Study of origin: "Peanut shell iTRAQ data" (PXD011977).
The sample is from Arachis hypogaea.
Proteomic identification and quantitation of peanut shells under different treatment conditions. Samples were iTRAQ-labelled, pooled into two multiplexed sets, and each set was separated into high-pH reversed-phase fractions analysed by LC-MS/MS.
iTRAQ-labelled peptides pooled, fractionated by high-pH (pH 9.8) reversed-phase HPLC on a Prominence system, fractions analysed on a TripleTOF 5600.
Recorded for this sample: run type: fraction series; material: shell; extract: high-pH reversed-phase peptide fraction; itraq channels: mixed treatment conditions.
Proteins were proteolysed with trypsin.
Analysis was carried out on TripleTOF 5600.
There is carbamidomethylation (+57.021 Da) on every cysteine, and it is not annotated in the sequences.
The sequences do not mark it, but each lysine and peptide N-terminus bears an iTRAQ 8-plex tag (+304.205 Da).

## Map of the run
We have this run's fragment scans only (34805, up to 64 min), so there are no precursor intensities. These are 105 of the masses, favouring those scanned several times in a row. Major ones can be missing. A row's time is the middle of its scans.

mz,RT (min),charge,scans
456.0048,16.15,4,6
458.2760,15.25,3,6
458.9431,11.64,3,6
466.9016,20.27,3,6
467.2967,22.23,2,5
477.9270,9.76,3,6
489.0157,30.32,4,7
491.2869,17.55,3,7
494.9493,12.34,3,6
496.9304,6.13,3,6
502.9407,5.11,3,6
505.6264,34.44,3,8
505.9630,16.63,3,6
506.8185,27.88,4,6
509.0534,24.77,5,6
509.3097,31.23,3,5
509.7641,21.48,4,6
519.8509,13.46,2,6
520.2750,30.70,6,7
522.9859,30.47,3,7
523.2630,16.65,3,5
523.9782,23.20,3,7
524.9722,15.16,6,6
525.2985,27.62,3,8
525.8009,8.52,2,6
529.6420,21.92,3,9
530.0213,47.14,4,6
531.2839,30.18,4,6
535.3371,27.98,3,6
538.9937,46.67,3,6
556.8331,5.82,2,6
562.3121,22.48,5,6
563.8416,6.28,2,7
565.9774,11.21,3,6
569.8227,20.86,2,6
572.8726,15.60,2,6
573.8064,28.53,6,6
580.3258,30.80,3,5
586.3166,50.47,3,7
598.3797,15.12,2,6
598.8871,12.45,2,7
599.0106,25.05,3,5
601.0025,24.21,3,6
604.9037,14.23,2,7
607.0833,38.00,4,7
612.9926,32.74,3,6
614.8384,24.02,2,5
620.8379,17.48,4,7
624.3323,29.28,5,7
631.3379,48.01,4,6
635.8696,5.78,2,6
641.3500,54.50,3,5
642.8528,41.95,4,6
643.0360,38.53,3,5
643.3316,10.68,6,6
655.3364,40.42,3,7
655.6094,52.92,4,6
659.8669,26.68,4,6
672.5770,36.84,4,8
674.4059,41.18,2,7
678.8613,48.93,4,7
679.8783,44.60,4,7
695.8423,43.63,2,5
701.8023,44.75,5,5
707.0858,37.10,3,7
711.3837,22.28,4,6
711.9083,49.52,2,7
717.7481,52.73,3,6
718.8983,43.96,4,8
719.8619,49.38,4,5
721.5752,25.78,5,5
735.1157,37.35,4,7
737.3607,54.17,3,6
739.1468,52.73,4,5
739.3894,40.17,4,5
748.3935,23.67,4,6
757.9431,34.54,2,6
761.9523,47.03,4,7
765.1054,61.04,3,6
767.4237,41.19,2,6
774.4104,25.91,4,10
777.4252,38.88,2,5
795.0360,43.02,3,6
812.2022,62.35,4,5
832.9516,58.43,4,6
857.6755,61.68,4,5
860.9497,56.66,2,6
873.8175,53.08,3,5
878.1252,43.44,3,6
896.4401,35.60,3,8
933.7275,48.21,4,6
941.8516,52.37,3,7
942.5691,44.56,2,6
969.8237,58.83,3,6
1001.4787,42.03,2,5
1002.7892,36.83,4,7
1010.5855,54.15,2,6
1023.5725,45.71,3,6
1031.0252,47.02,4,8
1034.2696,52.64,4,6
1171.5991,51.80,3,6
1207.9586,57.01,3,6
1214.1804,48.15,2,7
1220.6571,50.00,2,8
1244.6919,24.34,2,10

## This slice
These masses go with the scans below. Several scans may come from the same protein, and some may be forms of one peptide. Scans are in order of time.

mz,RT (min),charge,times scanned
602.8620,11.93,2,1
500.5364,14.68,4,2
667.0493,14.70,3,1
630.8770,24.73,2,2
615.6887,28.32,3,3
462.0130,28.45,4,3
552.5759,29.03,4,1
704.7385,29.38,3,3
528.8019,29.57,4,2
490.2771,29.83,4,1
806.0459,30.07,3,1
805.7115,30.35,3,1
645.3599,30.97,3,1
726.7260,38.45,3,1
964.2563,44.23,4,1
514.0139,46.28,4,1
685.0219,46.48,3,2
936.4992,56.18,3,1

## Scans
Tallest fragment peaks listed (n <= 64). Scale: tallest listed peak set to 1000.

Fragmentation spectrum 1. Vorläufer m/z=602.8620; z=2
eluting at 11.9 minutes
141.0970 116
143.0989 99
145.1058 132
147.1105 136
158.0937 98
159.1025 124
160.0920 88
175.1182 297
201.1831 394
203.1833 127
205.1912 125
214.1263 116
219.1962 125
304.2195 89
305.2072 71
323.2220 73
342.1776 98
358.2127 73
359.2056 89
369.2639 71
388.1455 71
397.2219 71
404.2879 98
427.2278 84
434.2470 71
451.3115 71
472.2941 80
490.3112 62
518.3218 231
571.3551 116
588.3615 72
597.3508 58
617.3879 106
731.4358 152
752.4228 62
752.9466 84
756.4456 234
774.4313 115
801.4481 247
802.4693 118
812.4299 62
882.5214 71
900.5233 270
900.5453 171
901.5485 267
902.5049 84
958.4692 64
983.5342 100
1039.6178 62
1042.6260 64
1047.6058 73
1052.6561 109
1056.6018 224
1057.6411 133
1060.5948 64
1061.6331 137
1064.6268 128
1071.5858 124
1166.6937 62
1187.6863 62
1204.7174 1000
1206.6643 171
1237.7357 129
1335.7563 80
Ranked matches:
1. VNVNVTVR - 60%
Source protein: C2 domain-containing protein (Ahy_A05g021939, A0A445CZ41), if the peptide is right
Fragment matches: 158.09 -> y1-NH3, 175.12 -> y1, 358.21 -> y3-NH3, 404.29 -> b1, 518.32 -> b2, 617.39 -> b3, 731.44 -> b4, 801.45 -> y7

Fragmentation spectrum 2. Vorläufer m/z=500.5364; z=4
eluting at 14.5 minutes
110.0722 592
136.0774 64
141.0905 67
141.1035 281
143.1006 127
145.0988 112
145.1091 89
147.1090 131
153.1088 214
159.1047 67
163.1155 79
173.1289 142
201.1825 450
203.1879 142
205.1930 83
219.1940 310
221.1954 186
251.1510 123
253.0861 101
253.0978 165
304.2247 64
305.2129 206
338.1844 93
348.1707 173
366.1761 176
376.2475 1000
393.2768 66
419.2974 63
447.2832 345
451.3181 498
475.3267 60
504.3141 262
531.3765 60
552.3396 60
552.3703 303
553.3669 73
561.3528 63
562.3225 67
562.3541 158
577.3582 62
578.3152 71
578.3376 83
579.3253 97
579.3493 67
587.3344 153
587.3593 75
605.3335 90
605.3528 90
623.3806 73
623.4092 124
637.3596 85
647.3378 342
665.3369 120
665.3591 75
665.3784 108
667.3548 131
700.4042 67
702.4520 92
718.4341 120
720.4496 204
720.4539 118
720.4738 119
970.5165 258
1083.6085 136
Ranked matches:
1. AQTIHDLHSLQK - 99%
Source protein: phosphoenolpyruvate carboxykinase (ATP) (Ahy_A08g038631, A0A445BU86)
Fragment matches: 110.07 -> immonium H, 305.21 -> whole tag, 366.18 -> internal IHD, 376.25 -> b1, 451.32 -> y1, 504.31 -> b2, 562.35 -> y2-NH3, 577.36 -> a3, 587.33 -> b3-H2O, 605.35 -> b3, 718.43 -> b4, 970.52 -> b6, 1083.61 -> b7

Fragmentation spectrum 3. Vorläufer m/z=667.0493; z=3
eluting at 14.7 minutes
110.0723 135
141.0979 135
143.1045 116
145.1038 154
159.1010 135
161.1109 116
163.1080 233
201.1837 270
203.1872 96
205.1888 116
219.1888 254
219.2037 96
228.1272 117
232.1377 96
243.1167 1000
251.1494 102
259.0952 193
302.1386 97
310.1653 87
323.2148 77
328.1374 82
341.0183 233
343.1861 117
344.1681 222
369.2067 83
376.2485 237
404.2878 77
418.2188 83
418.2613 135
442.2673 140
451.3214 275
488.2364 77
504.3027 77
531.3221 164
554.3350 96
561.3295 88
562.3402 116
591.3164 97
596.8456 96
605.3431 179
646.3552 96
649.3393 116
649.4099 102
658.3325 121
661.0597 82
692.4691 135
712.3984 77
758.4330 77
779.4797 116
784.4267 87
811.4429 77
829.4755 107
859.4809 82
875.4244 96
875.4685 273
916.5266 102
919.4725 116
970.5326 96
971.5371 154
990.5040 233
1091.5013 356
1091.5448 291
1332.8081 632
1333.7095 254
Same neutral mass as scan 2, in a different charge state and at about the same time. Recurring here: scan 2's b1, b2, b6 and y1.
Ranked matches:
1. AQTIHDLHSLQK - 90%
Source protein: phosphoenolpyruvate carboxykinase (ATP) (Ahy_A08g038631, A0A445BU86)
Fragment matches: 110.07 -> immonium H, 376.25 -> b1, 451.32 -> y1, 504.30 -> b2, 562.34 -> y2-NH3, 661.06 -> precursor-H2O^3+, 692.47 -> y3, 779.48 -> y4, 970.53 -> b6

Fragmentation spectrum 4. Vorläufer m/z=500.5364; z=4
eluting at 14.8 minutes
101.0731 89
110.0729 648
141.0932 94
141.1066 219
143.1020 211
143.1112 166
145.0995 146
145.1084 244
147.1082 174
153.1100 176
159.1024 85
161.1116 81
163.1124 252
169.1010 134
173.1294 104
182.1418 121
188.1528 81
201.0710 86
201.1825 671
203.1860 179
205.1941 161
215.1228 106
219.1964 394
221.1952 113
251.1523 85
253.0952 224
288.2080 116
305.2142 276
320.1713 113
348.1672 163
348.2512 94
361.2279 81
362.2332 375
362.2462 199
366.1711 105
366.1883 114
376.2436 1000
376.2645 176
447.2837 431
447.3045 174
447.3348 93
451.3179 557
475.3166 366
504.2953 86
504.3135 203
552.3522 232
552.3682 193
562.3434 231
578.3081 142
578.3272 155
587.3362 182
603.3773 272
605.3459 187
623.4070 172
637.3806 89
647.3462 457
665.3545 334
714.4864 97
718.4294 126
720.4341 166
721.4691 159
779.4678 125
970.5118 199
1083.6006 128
Same precursor as scan 2 and at about the same time. Recurring here: scan 2's b1, b3, b4, b6, b7 and y1.
Ranked matches:
1. AQTIHDLHSLQK - 99%
Source protein: phosphoenolpyruvate carboxykinase (ATP) (Ahy_A08g038631, A0A445BU86)
Fragment matches: 348.25 -> a1, 366.17 -> internal IHD, 376.24 -> b1, 451.32 -> y1, 504.30 -> b2, 562.34 -> y2-NH3, 587.34 -> b3-H2O, 605.35 -> b3, 718.43 -> b4, 970.51 -> b6, 1083.60 -> b7

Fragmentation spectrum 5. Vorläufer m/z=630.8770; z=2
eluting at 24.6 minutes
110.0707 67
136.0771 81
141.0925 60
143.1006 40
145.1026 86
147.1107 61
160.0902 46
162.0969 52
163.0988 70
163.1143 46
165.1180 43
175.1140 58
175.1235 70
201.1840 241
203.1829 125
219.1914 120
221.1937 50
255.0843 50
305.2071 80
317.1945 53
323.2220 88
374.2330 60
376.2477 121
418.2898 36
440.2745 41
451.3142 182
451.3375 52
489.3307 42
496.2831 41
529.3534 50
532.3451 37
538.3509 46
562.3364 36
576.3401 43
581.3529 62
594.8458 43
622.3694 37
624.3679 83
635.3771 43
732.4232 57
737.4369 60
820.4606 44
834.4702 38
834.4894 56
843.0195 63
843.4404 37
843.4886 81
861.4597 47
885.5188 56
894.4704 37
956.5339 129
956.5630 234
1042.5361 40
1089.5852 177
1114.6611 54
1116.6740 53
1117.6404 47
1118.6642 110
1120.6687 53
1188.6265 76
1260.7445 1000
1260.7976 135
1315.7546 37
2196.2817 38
Ranked matches:
1. AQVEQLLR - 40%
2. AQVEQLIR - 40%
The sequence fits with Ile and with Leu.
Source protein: Serine/threonine-protein phosphatase 6 regulatory subunit (Ahy_B08g094070, A0A444Y7X4)
Fragment matches for the leading candidate: 376.25 -> b1, 529.35 -> y4, 622.37 -> precursor-NH3^2+, 732.42 -> b4, 843.44 -> b5-NH3, 885.52 -> y7, 956.53 -> b6-NH3

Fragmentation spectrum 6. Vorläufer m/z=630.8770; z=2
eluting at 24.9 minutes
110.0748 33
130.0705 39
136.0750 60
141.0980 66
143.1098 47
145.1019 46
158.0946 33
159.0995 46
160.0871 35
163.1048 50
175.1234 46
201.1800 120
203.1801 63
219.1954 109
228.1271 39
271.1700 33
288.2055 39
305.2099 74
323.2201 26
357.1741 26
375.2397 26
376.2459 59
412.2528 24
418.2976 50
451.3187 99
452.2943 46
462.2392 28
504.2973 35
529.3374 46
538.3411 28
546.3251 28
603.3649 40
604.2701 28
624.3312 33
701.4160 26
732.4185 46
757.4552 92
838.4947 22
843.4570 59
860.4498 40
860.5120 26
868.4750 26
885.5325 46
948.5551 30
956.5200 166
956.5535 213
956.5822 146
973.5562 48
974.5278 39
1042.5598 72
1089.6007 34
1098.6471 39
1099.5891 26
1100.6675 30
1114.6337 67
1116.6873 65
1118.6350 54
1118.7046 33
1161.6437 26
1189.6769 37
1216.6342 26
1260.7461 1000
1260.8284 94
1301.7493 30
Ranked matches:
1. AQVEQLLR - 45%
2. AQVEQLIR - 45%
The sequence fits with Ile and with Leu.
Source protein: Serine/threonine-protein phosphatase 6 regulatory subunit (Ahy_B08g094070, A0A444Y7X4)
Fragment matches for the leading candidate: 158.09 -> y1-NH3, 288.21 -> y2, 305.21 -> whole tag, 376.25 -> b1, 529.34 -> y4, 603.36 -> b3, 732.42 -> b4, 757.46 -> y6, 843.46 -> b5-NH3, 868.48 -> y7-NH3, 885.53 -> y7, 956.52 -> b6-NH3, 973.56 -> b6, 1260.75 -> precursor

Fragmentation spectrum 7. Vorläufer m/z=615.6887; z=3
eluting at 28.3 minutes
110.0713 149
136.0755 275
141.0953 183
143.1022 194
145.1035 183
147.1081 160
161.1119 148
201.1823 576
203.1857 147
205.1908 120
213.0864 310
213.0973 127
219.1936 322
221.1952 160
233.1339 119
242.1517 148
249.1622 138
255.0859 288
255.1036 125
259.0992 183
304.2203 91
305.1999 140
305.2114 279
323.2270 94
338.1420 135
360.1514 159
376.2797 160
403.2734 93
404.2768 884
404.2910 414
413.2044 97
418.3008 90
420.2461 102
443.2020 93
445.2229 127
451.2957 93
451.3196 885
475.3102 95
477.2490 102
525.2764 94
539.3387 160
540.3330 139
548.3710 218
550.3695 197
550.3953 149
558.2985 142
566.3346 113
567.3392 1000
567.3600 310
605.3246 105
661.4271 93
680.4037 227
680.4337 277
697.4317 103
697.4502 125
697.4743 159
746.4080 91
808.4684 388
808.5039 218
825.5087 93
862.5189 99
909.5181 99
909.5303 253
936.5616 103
Ranked matches:
1. VYLQQPDFVK - 99%
Source protein: STI1 domain-containing protein (Ahy_A05g025844, A0A445D9P5)
Fragment matches: 136.08 -> immonium Y, 305.21 -> whole tag, 376.28 -> a1, 404.28 -> b1, 451.32 -> y1, 539.34 -> a2, 550.40 -> y2, 567.34 -> b2, 680.43 -> b3, 697.45 -> y3, 909.53 -> y5, 936.56 -> b5

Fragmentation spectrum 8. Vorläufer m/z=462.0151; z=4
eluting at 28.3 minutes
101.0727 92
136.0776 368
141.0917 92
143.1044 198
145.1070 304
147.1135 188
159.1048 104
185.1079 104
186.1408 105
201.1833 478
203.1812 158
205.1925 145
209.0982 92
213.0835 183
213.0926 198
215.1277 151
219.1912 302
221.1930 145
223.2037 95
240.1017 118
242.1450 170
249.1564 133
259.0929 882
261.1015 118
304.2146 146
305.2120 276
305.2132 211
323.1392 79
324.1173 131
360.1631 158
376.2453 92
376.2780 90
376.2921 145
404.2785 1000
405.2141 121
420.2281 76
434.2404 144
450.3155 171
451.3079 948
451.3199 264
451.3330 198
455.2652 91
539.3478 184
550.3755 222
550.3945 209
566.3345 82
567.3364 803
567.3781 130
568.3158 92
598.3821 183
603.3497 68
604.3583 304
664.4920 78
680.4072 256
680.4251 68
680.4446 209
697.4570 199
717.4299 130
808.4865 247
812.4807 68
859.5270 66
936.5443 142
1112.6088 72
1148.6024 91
Same neutral mass as scan 7, in a different charge state and at about the same time. The peaks in common include that scan's b1, b2, b3, b5, y1, y2 and y3.
Ranked matches:
1. VYLQQPDFVK - 99%
Source protein: STI1 domain-containing protein (Ahy_A05g025844, A0A445D9P5)
Fragment matches: 136.08 -> immonium Y, 305.21 -> whole tag, 376.29 -> a1, 404.28 -> b1, 405.21 -> internal YLQ, 451.32 -> y1, 455.27 -> y5^2+, 539.35 -> a2, 550.39 -> y2, 567.34 -> b2, 680.43 -> b3, 697.46 -> y3, 808.49 -> b4, 812.48 -> y4, 936.54 -> b5, 1148.60 -> b7

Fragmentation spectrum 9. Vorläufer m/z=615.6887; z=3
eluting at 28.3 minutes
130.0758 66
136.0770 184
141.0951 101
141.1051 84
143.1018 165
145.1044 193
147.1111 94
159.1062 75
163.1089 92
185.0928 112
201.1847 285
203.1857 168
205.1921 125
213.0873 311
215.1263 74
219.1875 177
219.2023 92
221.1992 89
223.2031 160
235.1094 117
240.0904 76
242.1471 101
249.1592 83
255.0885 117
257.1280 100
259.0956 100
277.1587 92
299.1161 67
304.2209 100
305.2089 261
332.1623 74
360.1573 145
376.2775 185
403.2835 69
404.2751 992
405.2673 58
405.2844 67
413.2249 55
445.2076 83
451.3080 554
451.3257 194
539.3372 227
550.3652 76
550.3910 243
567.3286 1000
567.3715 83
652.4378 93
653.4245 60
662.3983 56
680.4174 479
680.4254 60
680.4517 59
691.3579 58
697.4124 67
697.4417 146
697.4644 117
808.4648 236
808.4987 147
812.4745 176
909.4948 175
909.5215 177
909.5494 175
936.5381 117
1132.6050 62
The same precursor as scan 7 and at about the same time. The peaks in common include scan 7's b1, b3, y1, y2, y3 and y5.
Ranked matches:
1. VYLQQPDFVK - 99%
Source protein: STI1 domain-containing protein (Ahy_A05g025844, A0A445D9P5)
Fragment matches: 136.08 -> immonium Y, 305.21 -> whole tag, 404.28 -> b1, 451.33 -> y1, 550.39 -> y2, 652.44 -> a3, 680.43 -> b3, 697.46 -> y3, 808.50 -> b4, 812.47 -> y4, 909.52 -> y5, 936.54 -> b5

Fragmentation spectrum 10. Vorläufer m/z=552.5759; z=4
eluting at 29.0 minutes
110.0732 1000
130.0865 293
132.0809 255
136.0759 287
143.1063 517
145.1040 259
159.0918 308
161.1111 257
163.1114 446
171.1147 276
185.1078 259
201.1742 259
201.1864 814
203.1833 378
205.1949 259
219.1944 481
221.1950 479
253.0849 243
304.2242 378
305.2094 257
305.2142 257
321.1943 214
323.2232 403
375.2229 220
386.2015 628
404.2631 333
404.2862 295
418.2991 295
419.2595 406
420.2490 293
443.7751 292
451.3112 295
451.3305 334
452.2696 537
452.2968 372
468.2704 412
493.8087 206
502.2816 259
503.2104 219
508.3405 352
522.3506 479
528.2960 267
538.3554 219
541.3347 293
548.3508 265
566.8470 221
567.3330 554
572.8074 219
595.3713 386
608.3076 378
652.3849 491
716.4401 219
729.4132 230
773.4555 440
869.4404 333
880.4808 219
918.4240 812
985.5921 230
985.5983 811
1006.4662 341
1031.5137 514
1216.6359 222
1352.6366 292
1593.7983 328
Ranked matches:
1. RNPTIVFVLGGPGSGK - 99%
Source protein: UMP-CMP kinase (Ahy_B09g095530, A0A444XF69)
Fragment matches: 305.21 -> whole tag, 375.22 -> y5^2+, 443.78 -> b5^2+, 451.31 -> y1, 508.34 -> y2, 566.85 -> b7^2+, 595.37 -> y3, 652.38 -> y4, 773.46 -> b4, 985.60 -> b6

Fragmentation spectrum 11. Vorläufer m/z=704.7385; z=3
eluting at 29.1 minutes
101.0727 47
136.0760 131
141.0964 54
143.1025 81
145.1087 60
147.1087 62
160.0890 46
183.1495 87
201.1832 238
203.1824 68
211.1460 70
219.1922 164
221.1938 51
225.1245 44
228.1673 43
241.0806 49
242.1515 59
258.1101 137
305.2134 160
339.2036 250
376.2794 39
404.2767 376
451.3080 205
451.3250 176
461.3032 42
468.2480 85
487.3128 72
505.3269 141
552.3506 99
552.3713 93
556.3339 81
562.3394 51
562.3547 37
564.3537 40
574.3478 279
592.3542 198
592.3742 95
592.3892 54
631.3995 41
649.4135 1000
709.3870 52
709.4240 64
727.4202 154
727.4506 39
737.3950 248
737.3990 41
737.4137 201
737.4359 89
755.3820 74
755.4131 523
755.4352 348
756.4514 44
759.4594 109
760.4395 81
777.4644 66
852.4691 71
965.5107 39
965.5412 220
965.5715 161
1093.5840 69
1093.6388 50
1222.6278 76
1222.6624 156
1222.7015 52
Ranked matches:
1. VTSYPLQELQPTK - 99%
Source protein: ERBB-3 BINDING PROTEIN 1 (Ahy_B04g071034, A0A444ZJQ9)
Fragment matches: 136.08 -> immonium Y, 305.21 -> whole tag, 339.20 -> internal PLQ, 376.28 -> a1, 404.28 -> b1, 451.33 -> y1, 487.31 -> b2-H2O, 505.33 -> b2, 552.37 -> y2, 564.35 -> a3, 574.35 -> b3-H2O, 592.35 -> b3, 631.40 -> y3-H2O, 649.41 -> y3, 709.39 -> internal PLQELQ, 727.42 -> a4, 737.41 -> b4-H2O, 755.41 -> b4, 759.46 -> y4-H2O, 760.44 -> y4-NH3, 777.46 -> y4, 852.47 -> b5, 965.57 -> b6, 1093.64 -> b7, 1222.66 -> b8

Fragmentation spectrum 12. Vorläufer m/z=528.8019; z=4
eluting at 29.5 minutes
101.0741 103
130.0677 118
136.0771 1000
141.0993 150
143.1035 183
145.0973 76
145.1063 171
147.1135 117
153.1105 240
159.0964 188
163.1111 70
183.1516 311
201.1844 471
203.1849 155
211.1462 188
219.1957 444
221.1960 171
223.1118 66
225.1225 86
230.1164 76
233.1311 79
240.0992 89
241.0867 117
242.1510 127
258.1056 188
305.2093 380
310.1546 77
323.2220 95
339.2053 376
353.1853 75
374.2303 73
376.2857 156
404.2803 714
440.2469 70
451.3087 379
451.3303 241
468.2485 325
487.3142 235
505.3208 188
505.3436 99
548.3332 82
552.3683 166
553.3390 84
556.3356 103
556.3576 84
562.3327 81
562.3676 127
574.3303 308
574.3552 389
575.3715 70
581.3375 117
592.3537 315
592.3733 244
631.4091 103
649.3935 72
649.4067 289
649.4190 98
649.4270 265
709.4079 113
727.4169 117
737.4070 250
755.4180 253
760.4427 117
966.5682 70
Same neutral mass as scan 11, at another charge and at about the same time. Shared peaks include scan 11's b1, b2, b3, b4, y2 and y3.
Ranked matches:
1. VTSYPLQELQPTK - 99%
Source protein: ERBB-3 BINDING PROTEIN 1 (Ahy_B04g071034, A0A444ZJQ9)
Fragment matches: 136.08 -> immonium Y, 305.21 -> whole tag, 376.29 -> a1, 404.28 -> b1, 440.25 -> internal LQPT, 451.31 -> y1, 487.31 -> b2-H2O, 505.32 -> b2, 552.37 -> y2, 574.33 -> y7^2+, 574.36 -> b3-H2O, 592.35 -> b3, 631.41 -> y3-H2O, 649.42 -> y3, 737.41 -> b4-H2O, 755.42 -> b4, 760.44 -> y4-NH3

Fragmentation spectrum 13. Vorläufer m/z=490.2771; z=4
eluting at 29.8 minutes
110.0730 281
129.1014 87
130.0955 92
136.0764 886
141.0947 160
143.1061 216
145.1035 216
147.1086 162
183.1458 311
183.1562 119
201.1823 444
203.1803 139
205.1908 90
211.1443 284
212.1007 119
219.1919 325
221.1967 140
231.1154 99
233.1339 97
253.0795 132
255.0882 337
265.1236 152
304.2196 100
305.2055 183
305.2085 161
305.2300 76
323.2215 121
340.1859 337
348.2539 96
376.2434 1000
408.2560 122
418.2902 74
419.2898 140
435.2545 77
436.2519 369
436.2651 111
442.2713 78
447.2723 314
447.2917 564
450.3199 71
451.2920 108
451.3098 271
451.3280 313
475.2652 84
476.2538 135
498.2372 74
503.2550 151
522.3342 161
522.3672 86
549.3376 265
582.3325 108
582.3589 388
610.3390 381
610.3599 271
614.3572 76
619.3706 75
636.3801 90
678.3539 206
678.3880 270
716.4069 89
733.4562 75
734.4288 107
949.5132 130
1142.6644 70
Ranked matches:
1. AAYPIEYIPNAK - 98%
Source protein: phosphoenolpyruvate carboxykinase (ATP) (Ahy_A08g038631, A0A445BU86)
Fragment matches: 136.08 -> immonium Y, 305.21 -> whole tag, 340.19 -> internal PIE, 348.25 -> a1, 376.24 -> b1, 419.29 -> a2, 447.29 -> b2, 451.31 -> y1, 582.36 -> a3, 610.36 -> b3, 619.37 -> y3-NH3, 733.46 -> y4, 949.51 -> b6

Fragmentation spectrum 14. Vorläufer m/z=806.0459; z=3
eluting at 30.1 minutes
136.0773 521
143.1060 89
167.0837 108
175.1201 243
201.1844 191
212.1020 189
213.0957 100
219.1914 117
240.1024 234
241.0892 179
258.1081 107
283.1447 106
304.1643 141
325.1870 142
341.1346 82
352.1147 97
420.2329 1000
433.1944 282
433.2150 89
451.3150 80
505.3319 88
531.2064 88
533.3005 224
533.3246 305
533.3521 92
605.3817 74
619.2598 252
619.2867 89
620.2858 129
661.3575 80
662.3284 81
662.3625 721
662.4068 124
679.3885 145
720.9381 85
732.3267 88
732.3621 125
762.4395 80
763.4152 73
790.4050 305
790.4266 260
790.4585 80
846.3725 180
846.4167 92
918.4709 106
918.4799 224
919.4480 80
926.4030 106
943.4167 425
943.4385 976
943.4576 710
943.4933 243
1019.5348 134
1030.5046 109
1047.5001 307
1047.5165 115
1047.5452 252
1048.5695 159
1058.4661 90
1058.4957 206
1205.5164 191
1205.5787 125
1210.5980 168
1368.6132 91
Ranked matches:
1. DLEQQEYFDPNLADEER with an M+1 precursor - 99%
Source protein: STI1 domain-containing protein (Ahy_A05g025844, A0A445D9P5)
Fragment matches: 136.08 -> immonium Y, 175.12 -> y1, 212.10 -> internal PN, 258.11 -> internal EQ, 304.16 -> y2, 325.19 -> internal PNL, 420.23 -> b1, 505.33 -> a2, 531.21 -> y4-NH3, 533.32 -> b2, 619.26 -> y5, 662.36 -> b3, 732.36 -> y6, 790.43 -> b4, 918.48 -> b5, 926.40 -> y8-NH3, 943.44 -> y8, 1019.53 -> a6, 1030.50 -> b6-NH3, 1047.52 -> b6, 1058.47 -> y9, 1210.60 -> b7, 1368.61 -> y11

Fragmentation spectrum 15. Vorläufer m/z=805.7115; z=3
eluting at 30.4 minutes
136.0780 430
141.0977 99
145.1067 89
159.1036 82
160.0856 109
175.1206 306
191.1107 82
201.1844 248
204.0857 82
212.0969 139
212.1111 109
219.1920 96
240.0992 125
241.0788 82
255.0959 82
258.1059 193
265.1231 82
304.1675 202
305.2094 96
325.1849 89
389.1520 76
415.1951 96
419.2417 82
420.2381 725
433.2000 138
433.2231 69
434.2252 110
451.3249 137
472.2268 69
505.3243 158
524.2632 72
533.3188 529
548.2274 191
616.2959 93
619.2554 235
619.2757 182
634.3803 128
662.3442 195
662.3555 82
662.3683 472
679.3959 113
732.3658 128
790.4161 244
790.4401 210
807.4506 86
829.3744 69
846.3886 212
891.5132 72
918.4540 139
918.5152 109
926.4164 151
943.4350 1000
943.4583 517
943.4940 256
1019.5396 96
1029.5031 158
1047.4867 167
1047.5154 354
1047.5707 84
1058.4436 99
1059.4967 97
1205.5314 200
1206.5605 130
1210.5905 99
Ranked matches:
1. DLEQQEYFDPNLADEER - 99%
Source protein: STI1 domain-containing protein (Ahy_A05g025844, A0A445D9P5)
Fragment matches: 136.08 -> immonium Y, 175.12 -> y1, 240.10 -> internal EQ-H2O, 258.11 -> internal EQ, 304.17 -> y2, 305.21 -> whole tag, 325.18 -> internal PNL, 415.20 -> y3-H2O, 420.24 -> b1, 433.20 -> y3, 472.23 -> y8^2+, 505.32 -> a2, 533.32 -> b2, 548.23 -> y4, 619.28 -> y5, 634.38 -> a3, 662.37 -> b3, 732.37 -> y6, 790.42 -> b4, 829.37 -> y7-NH3, 846.39 -> y7, 926.42 -> y8-NH3, 943.46 -> y8, 1029.50 -> b6-H2O, 1047.52 -> b6, 1205.53 -> y10, 1210.59 -> b7

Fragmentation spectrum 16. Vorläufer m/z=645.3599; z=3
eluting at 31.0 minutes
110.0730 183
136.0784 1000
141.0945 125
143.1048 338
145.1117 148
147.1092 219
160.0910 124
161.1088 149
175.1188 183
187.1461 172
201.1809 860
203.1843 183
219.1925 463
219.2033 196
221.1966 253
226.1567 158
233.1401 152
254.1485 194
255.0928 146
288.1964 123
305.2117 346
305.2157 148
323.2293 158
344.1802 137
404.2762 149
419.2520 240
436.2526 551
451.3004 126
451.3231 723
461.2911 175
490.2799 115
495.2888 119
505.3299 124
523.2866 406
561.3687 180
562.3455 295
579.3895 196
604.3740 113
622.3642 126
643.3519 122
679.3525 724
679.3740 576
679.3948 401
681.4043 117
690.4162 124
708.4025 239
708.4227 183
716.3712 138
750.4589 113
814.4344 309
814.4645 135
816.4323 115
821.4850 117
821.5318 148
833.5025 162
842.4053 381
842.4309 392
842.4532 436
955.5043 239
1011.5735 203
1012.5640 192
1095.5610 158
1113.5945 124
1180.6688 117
Ranked matches:
1. MSVGYIGTLEQK - 99%
Source protein: Methionine gamma-lyase (Ahy_B09g097316, A0A444XPF7)
Fragment matches: 136.08 -> immonium Y, 305.21 -> whole tag, 344.18 -> internal TLE, 436.25 -> b1, 451.32 -> y1, 495.29 -> a2, 523.29 -> b2, 561.37 -> y2-H2O, 562.35 -> y2-NH3, 622.36 -> b3, 679.37 -> b4, 690.42 -> y3-H2O, 708.42 -> y3, 842.43 -> b5, 955.50 -> b6, 1012.56 -> b7, 1095.56 -> b8-H2O, 1113.59 -> b8

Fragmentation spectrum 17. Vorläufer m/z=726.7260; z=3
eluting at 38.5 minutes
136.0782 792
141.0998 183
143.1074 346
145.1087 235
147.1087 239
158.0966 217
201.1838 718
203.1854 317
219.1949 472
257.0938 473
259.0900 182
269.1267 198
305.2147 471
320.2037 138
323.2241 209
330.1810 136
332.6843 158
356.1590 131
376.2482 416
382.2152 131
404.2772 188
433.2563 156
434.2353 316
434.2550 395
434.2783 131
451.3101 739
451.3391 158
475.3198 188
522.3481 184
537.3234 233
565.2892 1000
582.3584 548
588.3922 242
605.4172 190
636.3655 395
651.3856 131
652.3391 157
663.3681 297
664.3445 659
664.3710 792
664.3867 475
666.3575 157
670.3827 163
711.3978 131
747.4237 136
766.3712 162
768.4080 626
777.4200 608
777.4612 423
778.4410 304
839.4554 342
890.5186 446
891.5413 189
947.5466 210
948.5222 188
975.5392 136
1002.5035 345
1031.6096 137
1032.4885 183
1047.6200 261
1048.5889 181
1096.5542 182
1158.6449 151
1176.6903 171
Ranked matches:
1. EMVILGTQYAGEMK - 99%
Source protein: phosphoenolpyruvate carboxykinase (ATP) (Ahy_A08g038631, A0A445BU86)
Fragment matches: 136.08 -> immonium Y, 434.26 -> b1, 451.31 -> y1, 565.29 -> b2, 582.36 -> y2, 636.37 -> a3, 664.37 -> b3, 711.40 -> y3, 768.41 -> y4, 777.46 -> b4, 839.46 -> y5, 890.52 -> b5, 947.55 -> b6, 1002.50 -> y6, 1048.59 -> b7, 1158.64 -> b8-H2O

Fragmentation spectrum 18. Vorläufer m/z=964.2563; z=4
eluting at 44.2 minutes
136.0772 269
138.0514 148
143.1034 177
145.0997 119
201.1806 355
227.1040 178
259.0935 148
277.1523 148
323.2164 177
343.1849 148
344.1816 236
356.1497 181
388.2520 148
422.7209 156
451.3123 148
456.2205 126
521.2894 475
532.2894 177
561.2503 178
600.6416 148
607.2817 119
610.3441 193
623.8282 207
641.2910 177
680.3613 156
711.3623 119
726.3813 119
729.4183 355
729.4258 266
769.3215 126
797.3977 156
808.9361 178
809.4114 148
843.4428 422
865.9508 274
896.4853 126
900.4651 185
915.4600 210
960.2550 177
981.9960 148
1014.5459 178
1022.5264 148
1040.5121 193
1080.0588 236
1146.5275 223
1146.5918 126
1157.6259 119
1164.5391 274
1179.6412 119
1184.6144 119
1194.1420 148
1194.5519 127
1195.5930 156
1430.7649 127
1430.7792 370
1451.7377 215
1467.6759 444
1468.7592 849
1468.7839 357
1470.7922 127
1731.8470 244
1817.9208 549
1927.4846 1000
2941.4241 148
Ranked matches: no confident match

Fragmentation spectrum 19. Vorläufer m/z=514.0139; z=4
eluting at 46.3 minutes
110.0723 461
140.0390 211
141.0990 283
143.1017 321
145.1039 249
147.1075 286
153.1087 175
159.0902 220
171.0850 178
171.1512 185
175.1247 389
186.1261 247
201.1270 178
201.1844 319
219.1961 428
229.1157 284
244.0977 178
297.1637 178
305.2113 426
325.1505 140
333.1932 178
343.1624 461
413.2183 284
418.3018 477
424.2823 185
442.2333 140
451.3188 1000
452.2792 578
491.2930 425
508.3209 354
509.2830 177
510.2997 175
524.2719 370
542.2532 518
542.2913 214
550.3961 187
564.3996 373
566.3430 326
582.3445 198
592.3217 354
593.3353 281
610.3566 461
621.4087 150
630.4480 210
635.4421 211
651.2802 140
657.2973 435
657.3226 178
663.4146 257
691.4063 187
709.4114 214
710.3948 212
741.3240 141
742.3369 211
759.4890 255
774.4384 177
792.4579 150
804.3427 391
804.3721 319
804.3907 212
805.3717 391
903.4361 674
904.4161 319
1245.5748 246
Ranked matches:
1. FGTVVENVVFDEHTR - 99%
Source protein: phosphoenolpyruvate carboxykinase (ATP) (Ahy_A08g038631, A0A445BU86)
Fragment matches: 110.07 -> immonium H, 305.21 -> whole tag, 325.15 -> internal VEN-H2O, 343.16 -> internal VEN, 413.22 -> y3, 424.28 -> a1, 452.28 -> b1, 491.29 -> b2-H2O, 582.34 -> a3, 610.36 -> b3, 657.30 -> y5, 691.41 -> b4-H2O, 709.41 -> b4, 804.37 -> y6, 903.44 -> y7, 1245.57 -> y10

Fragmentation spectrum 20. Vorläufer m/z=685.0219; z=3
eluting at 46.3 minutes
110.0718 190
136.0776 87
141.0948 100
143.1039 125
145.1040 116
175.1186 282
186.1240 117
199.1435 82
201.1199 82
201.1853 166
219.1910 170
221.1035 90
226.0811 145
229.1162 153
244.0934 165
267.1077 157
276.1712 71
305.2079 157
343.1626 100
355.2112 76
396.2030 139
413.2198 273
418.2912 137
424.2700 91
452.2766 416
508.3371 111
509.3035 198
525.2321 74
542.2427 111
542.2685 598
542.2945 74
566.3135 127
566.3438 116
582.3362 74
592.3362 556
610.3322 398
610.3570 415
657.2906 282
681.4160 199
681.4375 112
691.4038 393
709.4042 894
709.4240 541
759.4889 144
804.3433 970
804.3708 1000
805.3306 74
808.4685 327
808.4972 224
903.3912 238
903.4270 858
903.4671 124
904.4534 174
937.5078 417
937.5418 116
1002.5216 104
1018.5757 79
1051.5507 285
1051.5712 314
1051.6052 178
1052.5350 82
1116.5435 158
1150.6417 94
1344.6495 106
Same neutral mass as scan 19, at another charge and at about the same time. Shared peaks include scan 19's b1, b3, b4, y3, y5, y6 and y7.
Ranked matches:
1. FGTVVENVVFDEHTR - 99%
Source protein: phosphoenolpyruvate carboxykinase (ATP) (Ahy_A08g038631, A0A445BU86)
Fragment matches: 110.07 -> immonium H, 175.12 -> y1, 199.14 -> internal VV, 226.08 -> internal EN-H2O, 229.12 -> internal VE, 244.09 -> internal EN, 267.11 -> internal EH, 276.17 -> y2, 343.16 -> internal VEN, 396.20 -> y3-NH3, 413.22 -> y3, 452.28 -> b1, 509.30 -> b2, 525.23 -> y4-NH3, 542.27 -> y4, 592.34 -> b3-H2O, 610.36 -> b3, 657.29 -> y5, 691.40 -> b4-H2O, 709.42 -> b4, 804.37 -> y6, 808.50 -> b5, 903.43 -> y7, 937.54 -> b6, 1051.57 -> b7, 1116.54 -> y9, 1150.64 -> b8, 1344.65 -> y11

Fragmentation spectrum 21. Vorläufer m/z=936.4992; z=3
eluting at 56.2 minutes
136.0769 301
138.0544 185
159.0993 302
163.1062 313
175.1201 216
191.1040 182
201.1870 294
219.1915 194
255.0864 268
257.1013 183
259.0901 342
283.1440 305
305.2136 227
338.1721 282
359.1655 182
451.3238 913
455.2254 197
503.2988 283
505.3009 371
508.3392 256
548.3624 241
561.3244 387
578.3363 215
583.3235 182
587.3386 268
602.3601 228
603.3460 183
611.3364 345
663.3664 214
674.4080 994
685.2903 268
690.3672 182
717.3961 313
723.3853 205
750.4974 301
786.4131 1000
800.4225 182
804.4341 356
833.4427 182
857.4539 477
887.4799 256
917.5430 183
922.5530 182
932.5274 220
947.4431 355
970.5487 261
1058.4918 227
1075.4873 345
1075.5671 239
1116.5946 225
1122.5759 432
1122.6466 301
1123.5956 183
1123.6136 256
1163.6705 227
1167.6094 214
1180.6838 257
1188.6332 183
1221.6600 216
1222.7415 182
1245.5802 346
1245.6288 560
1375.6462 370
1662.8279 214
Ranked matches:
1. AANIYGLDVLVEGIQDDDVNITR - 85%
Source protein: Arogenate dehydratase (Ahy_A01g000789, A0A445EL37)
Fragment matches: 136.08 -> immonium Y, 175.12 -> y1, 305.21 -> whole tag, 503.30 -> y4, 561.32 -> b3, 602.36 -> y5, 674.41 -> b4, 717.40 -> y6, 947.44 -> y8, 1058.49 -> y9-NH3, 1075.49 -> y9, 1221.66 -> b9, 1245.63 -> y11

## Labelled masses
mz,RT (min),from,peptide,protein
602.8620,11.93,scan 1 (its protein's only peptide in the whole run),VNVNVTVR (uncertain),"C2 domain-containing protein (A0A445CZ41), if the peptide is right (rests on one peptide)"
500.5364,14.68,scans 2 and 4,AQTIHDLHSLQK,phosphoenolpyruvate carboxykinase (ATP) (A0A445BU86)
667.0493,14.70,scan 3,AQTIHDLHSLQK,phosphoenolpyruvate carboxykinase (ATP) (A0A445BU86)
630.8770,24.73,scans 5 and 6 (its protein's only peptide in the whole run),AQVEQLLR (I or L uncertain),Serine/threonine-protein phosphatase 6 regulatory subunit (A0A444Y7X4) (rests on one peptide)
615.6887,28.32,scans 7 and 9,VYLQQPDFVK,STI1 domain-containing protein (A0A445D9P5)
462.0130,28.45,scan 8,VYLQQPDFVK,STI1 domain-containing protein (A0A445D9P5)
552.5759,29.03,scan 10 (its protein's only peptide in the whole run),RNPTIVFVLGGPGSGK,UMP-CMP kinase (A0A444XF69) (rests on one peptide)
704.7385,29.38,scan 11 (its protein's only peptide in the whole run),VTSYPLQELQPTK,ERBB-3 BINDING PROTEIN 1 (A0A444ZJQ9) (rests on one peptide)
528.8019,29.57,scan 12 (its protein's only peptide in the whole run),VTSYPLQELQPTK,ERBB-3 BINDING PROTEIN 1 (A0A444ZJQ9) (rests on one peptide)
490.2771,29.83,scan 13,AAYPIEYIPNAK,phosphoenolpyruvate carboxykinase (ATP) (A0A445BU86)
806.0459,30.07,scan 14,DLEQQEYFDPNLADEER with an M+1 precursor,STI1 domain-containing protein (A0A445D9P5)
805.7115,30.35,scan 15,DLEQQEYFDPNLADEER,STI1 domain-containing protein (A0A445D9P5)
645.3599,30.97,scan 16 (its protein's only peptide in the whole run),MSVGYIGTLEQK,Methionine gamma-lyase (A0A444XPF7) (rests on one peptide)
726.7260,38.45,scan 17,EMVILGTQYAGEMK,phosphoenolpyruvate carboxykinase (ATP) (A0A445BU86)
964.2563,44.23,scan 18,unassigned,-
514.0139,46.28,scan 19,FGTVVENVVFDEHTR,phosphoenolpyruvate carboxykinase (ATP) (A0A445BU86)
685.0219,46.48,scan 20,FGTVVENVVFDEHTR,phosphoenolpyruvate carboxykinase (ATP) (A0A445BU86)
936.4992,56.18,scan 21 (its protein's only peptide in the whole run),AANIYGLDVLVEGIQDDDVNITR,Arogenate dehydratase (A0A445EL37) (rests on one peptide)

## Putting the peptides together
- Scans 2, 3, 4, 13, 17, 19 and 20: 4 peptides of phosphoenolpyruvate carboxykinase (ATP) (Ahy_A08g038631, A0A445BU86). These scans cover residues 49-60, 332-345, 439-453 and 488-499 of its 703 residues.
- Scans 7, 8, 9, 14 and 15: 2 peptides of STI1 domain-containing protein (Ahy_A05g025844, A0A445D9P5). These scans cover residues 149-158 and 383-399 of its 590 residues.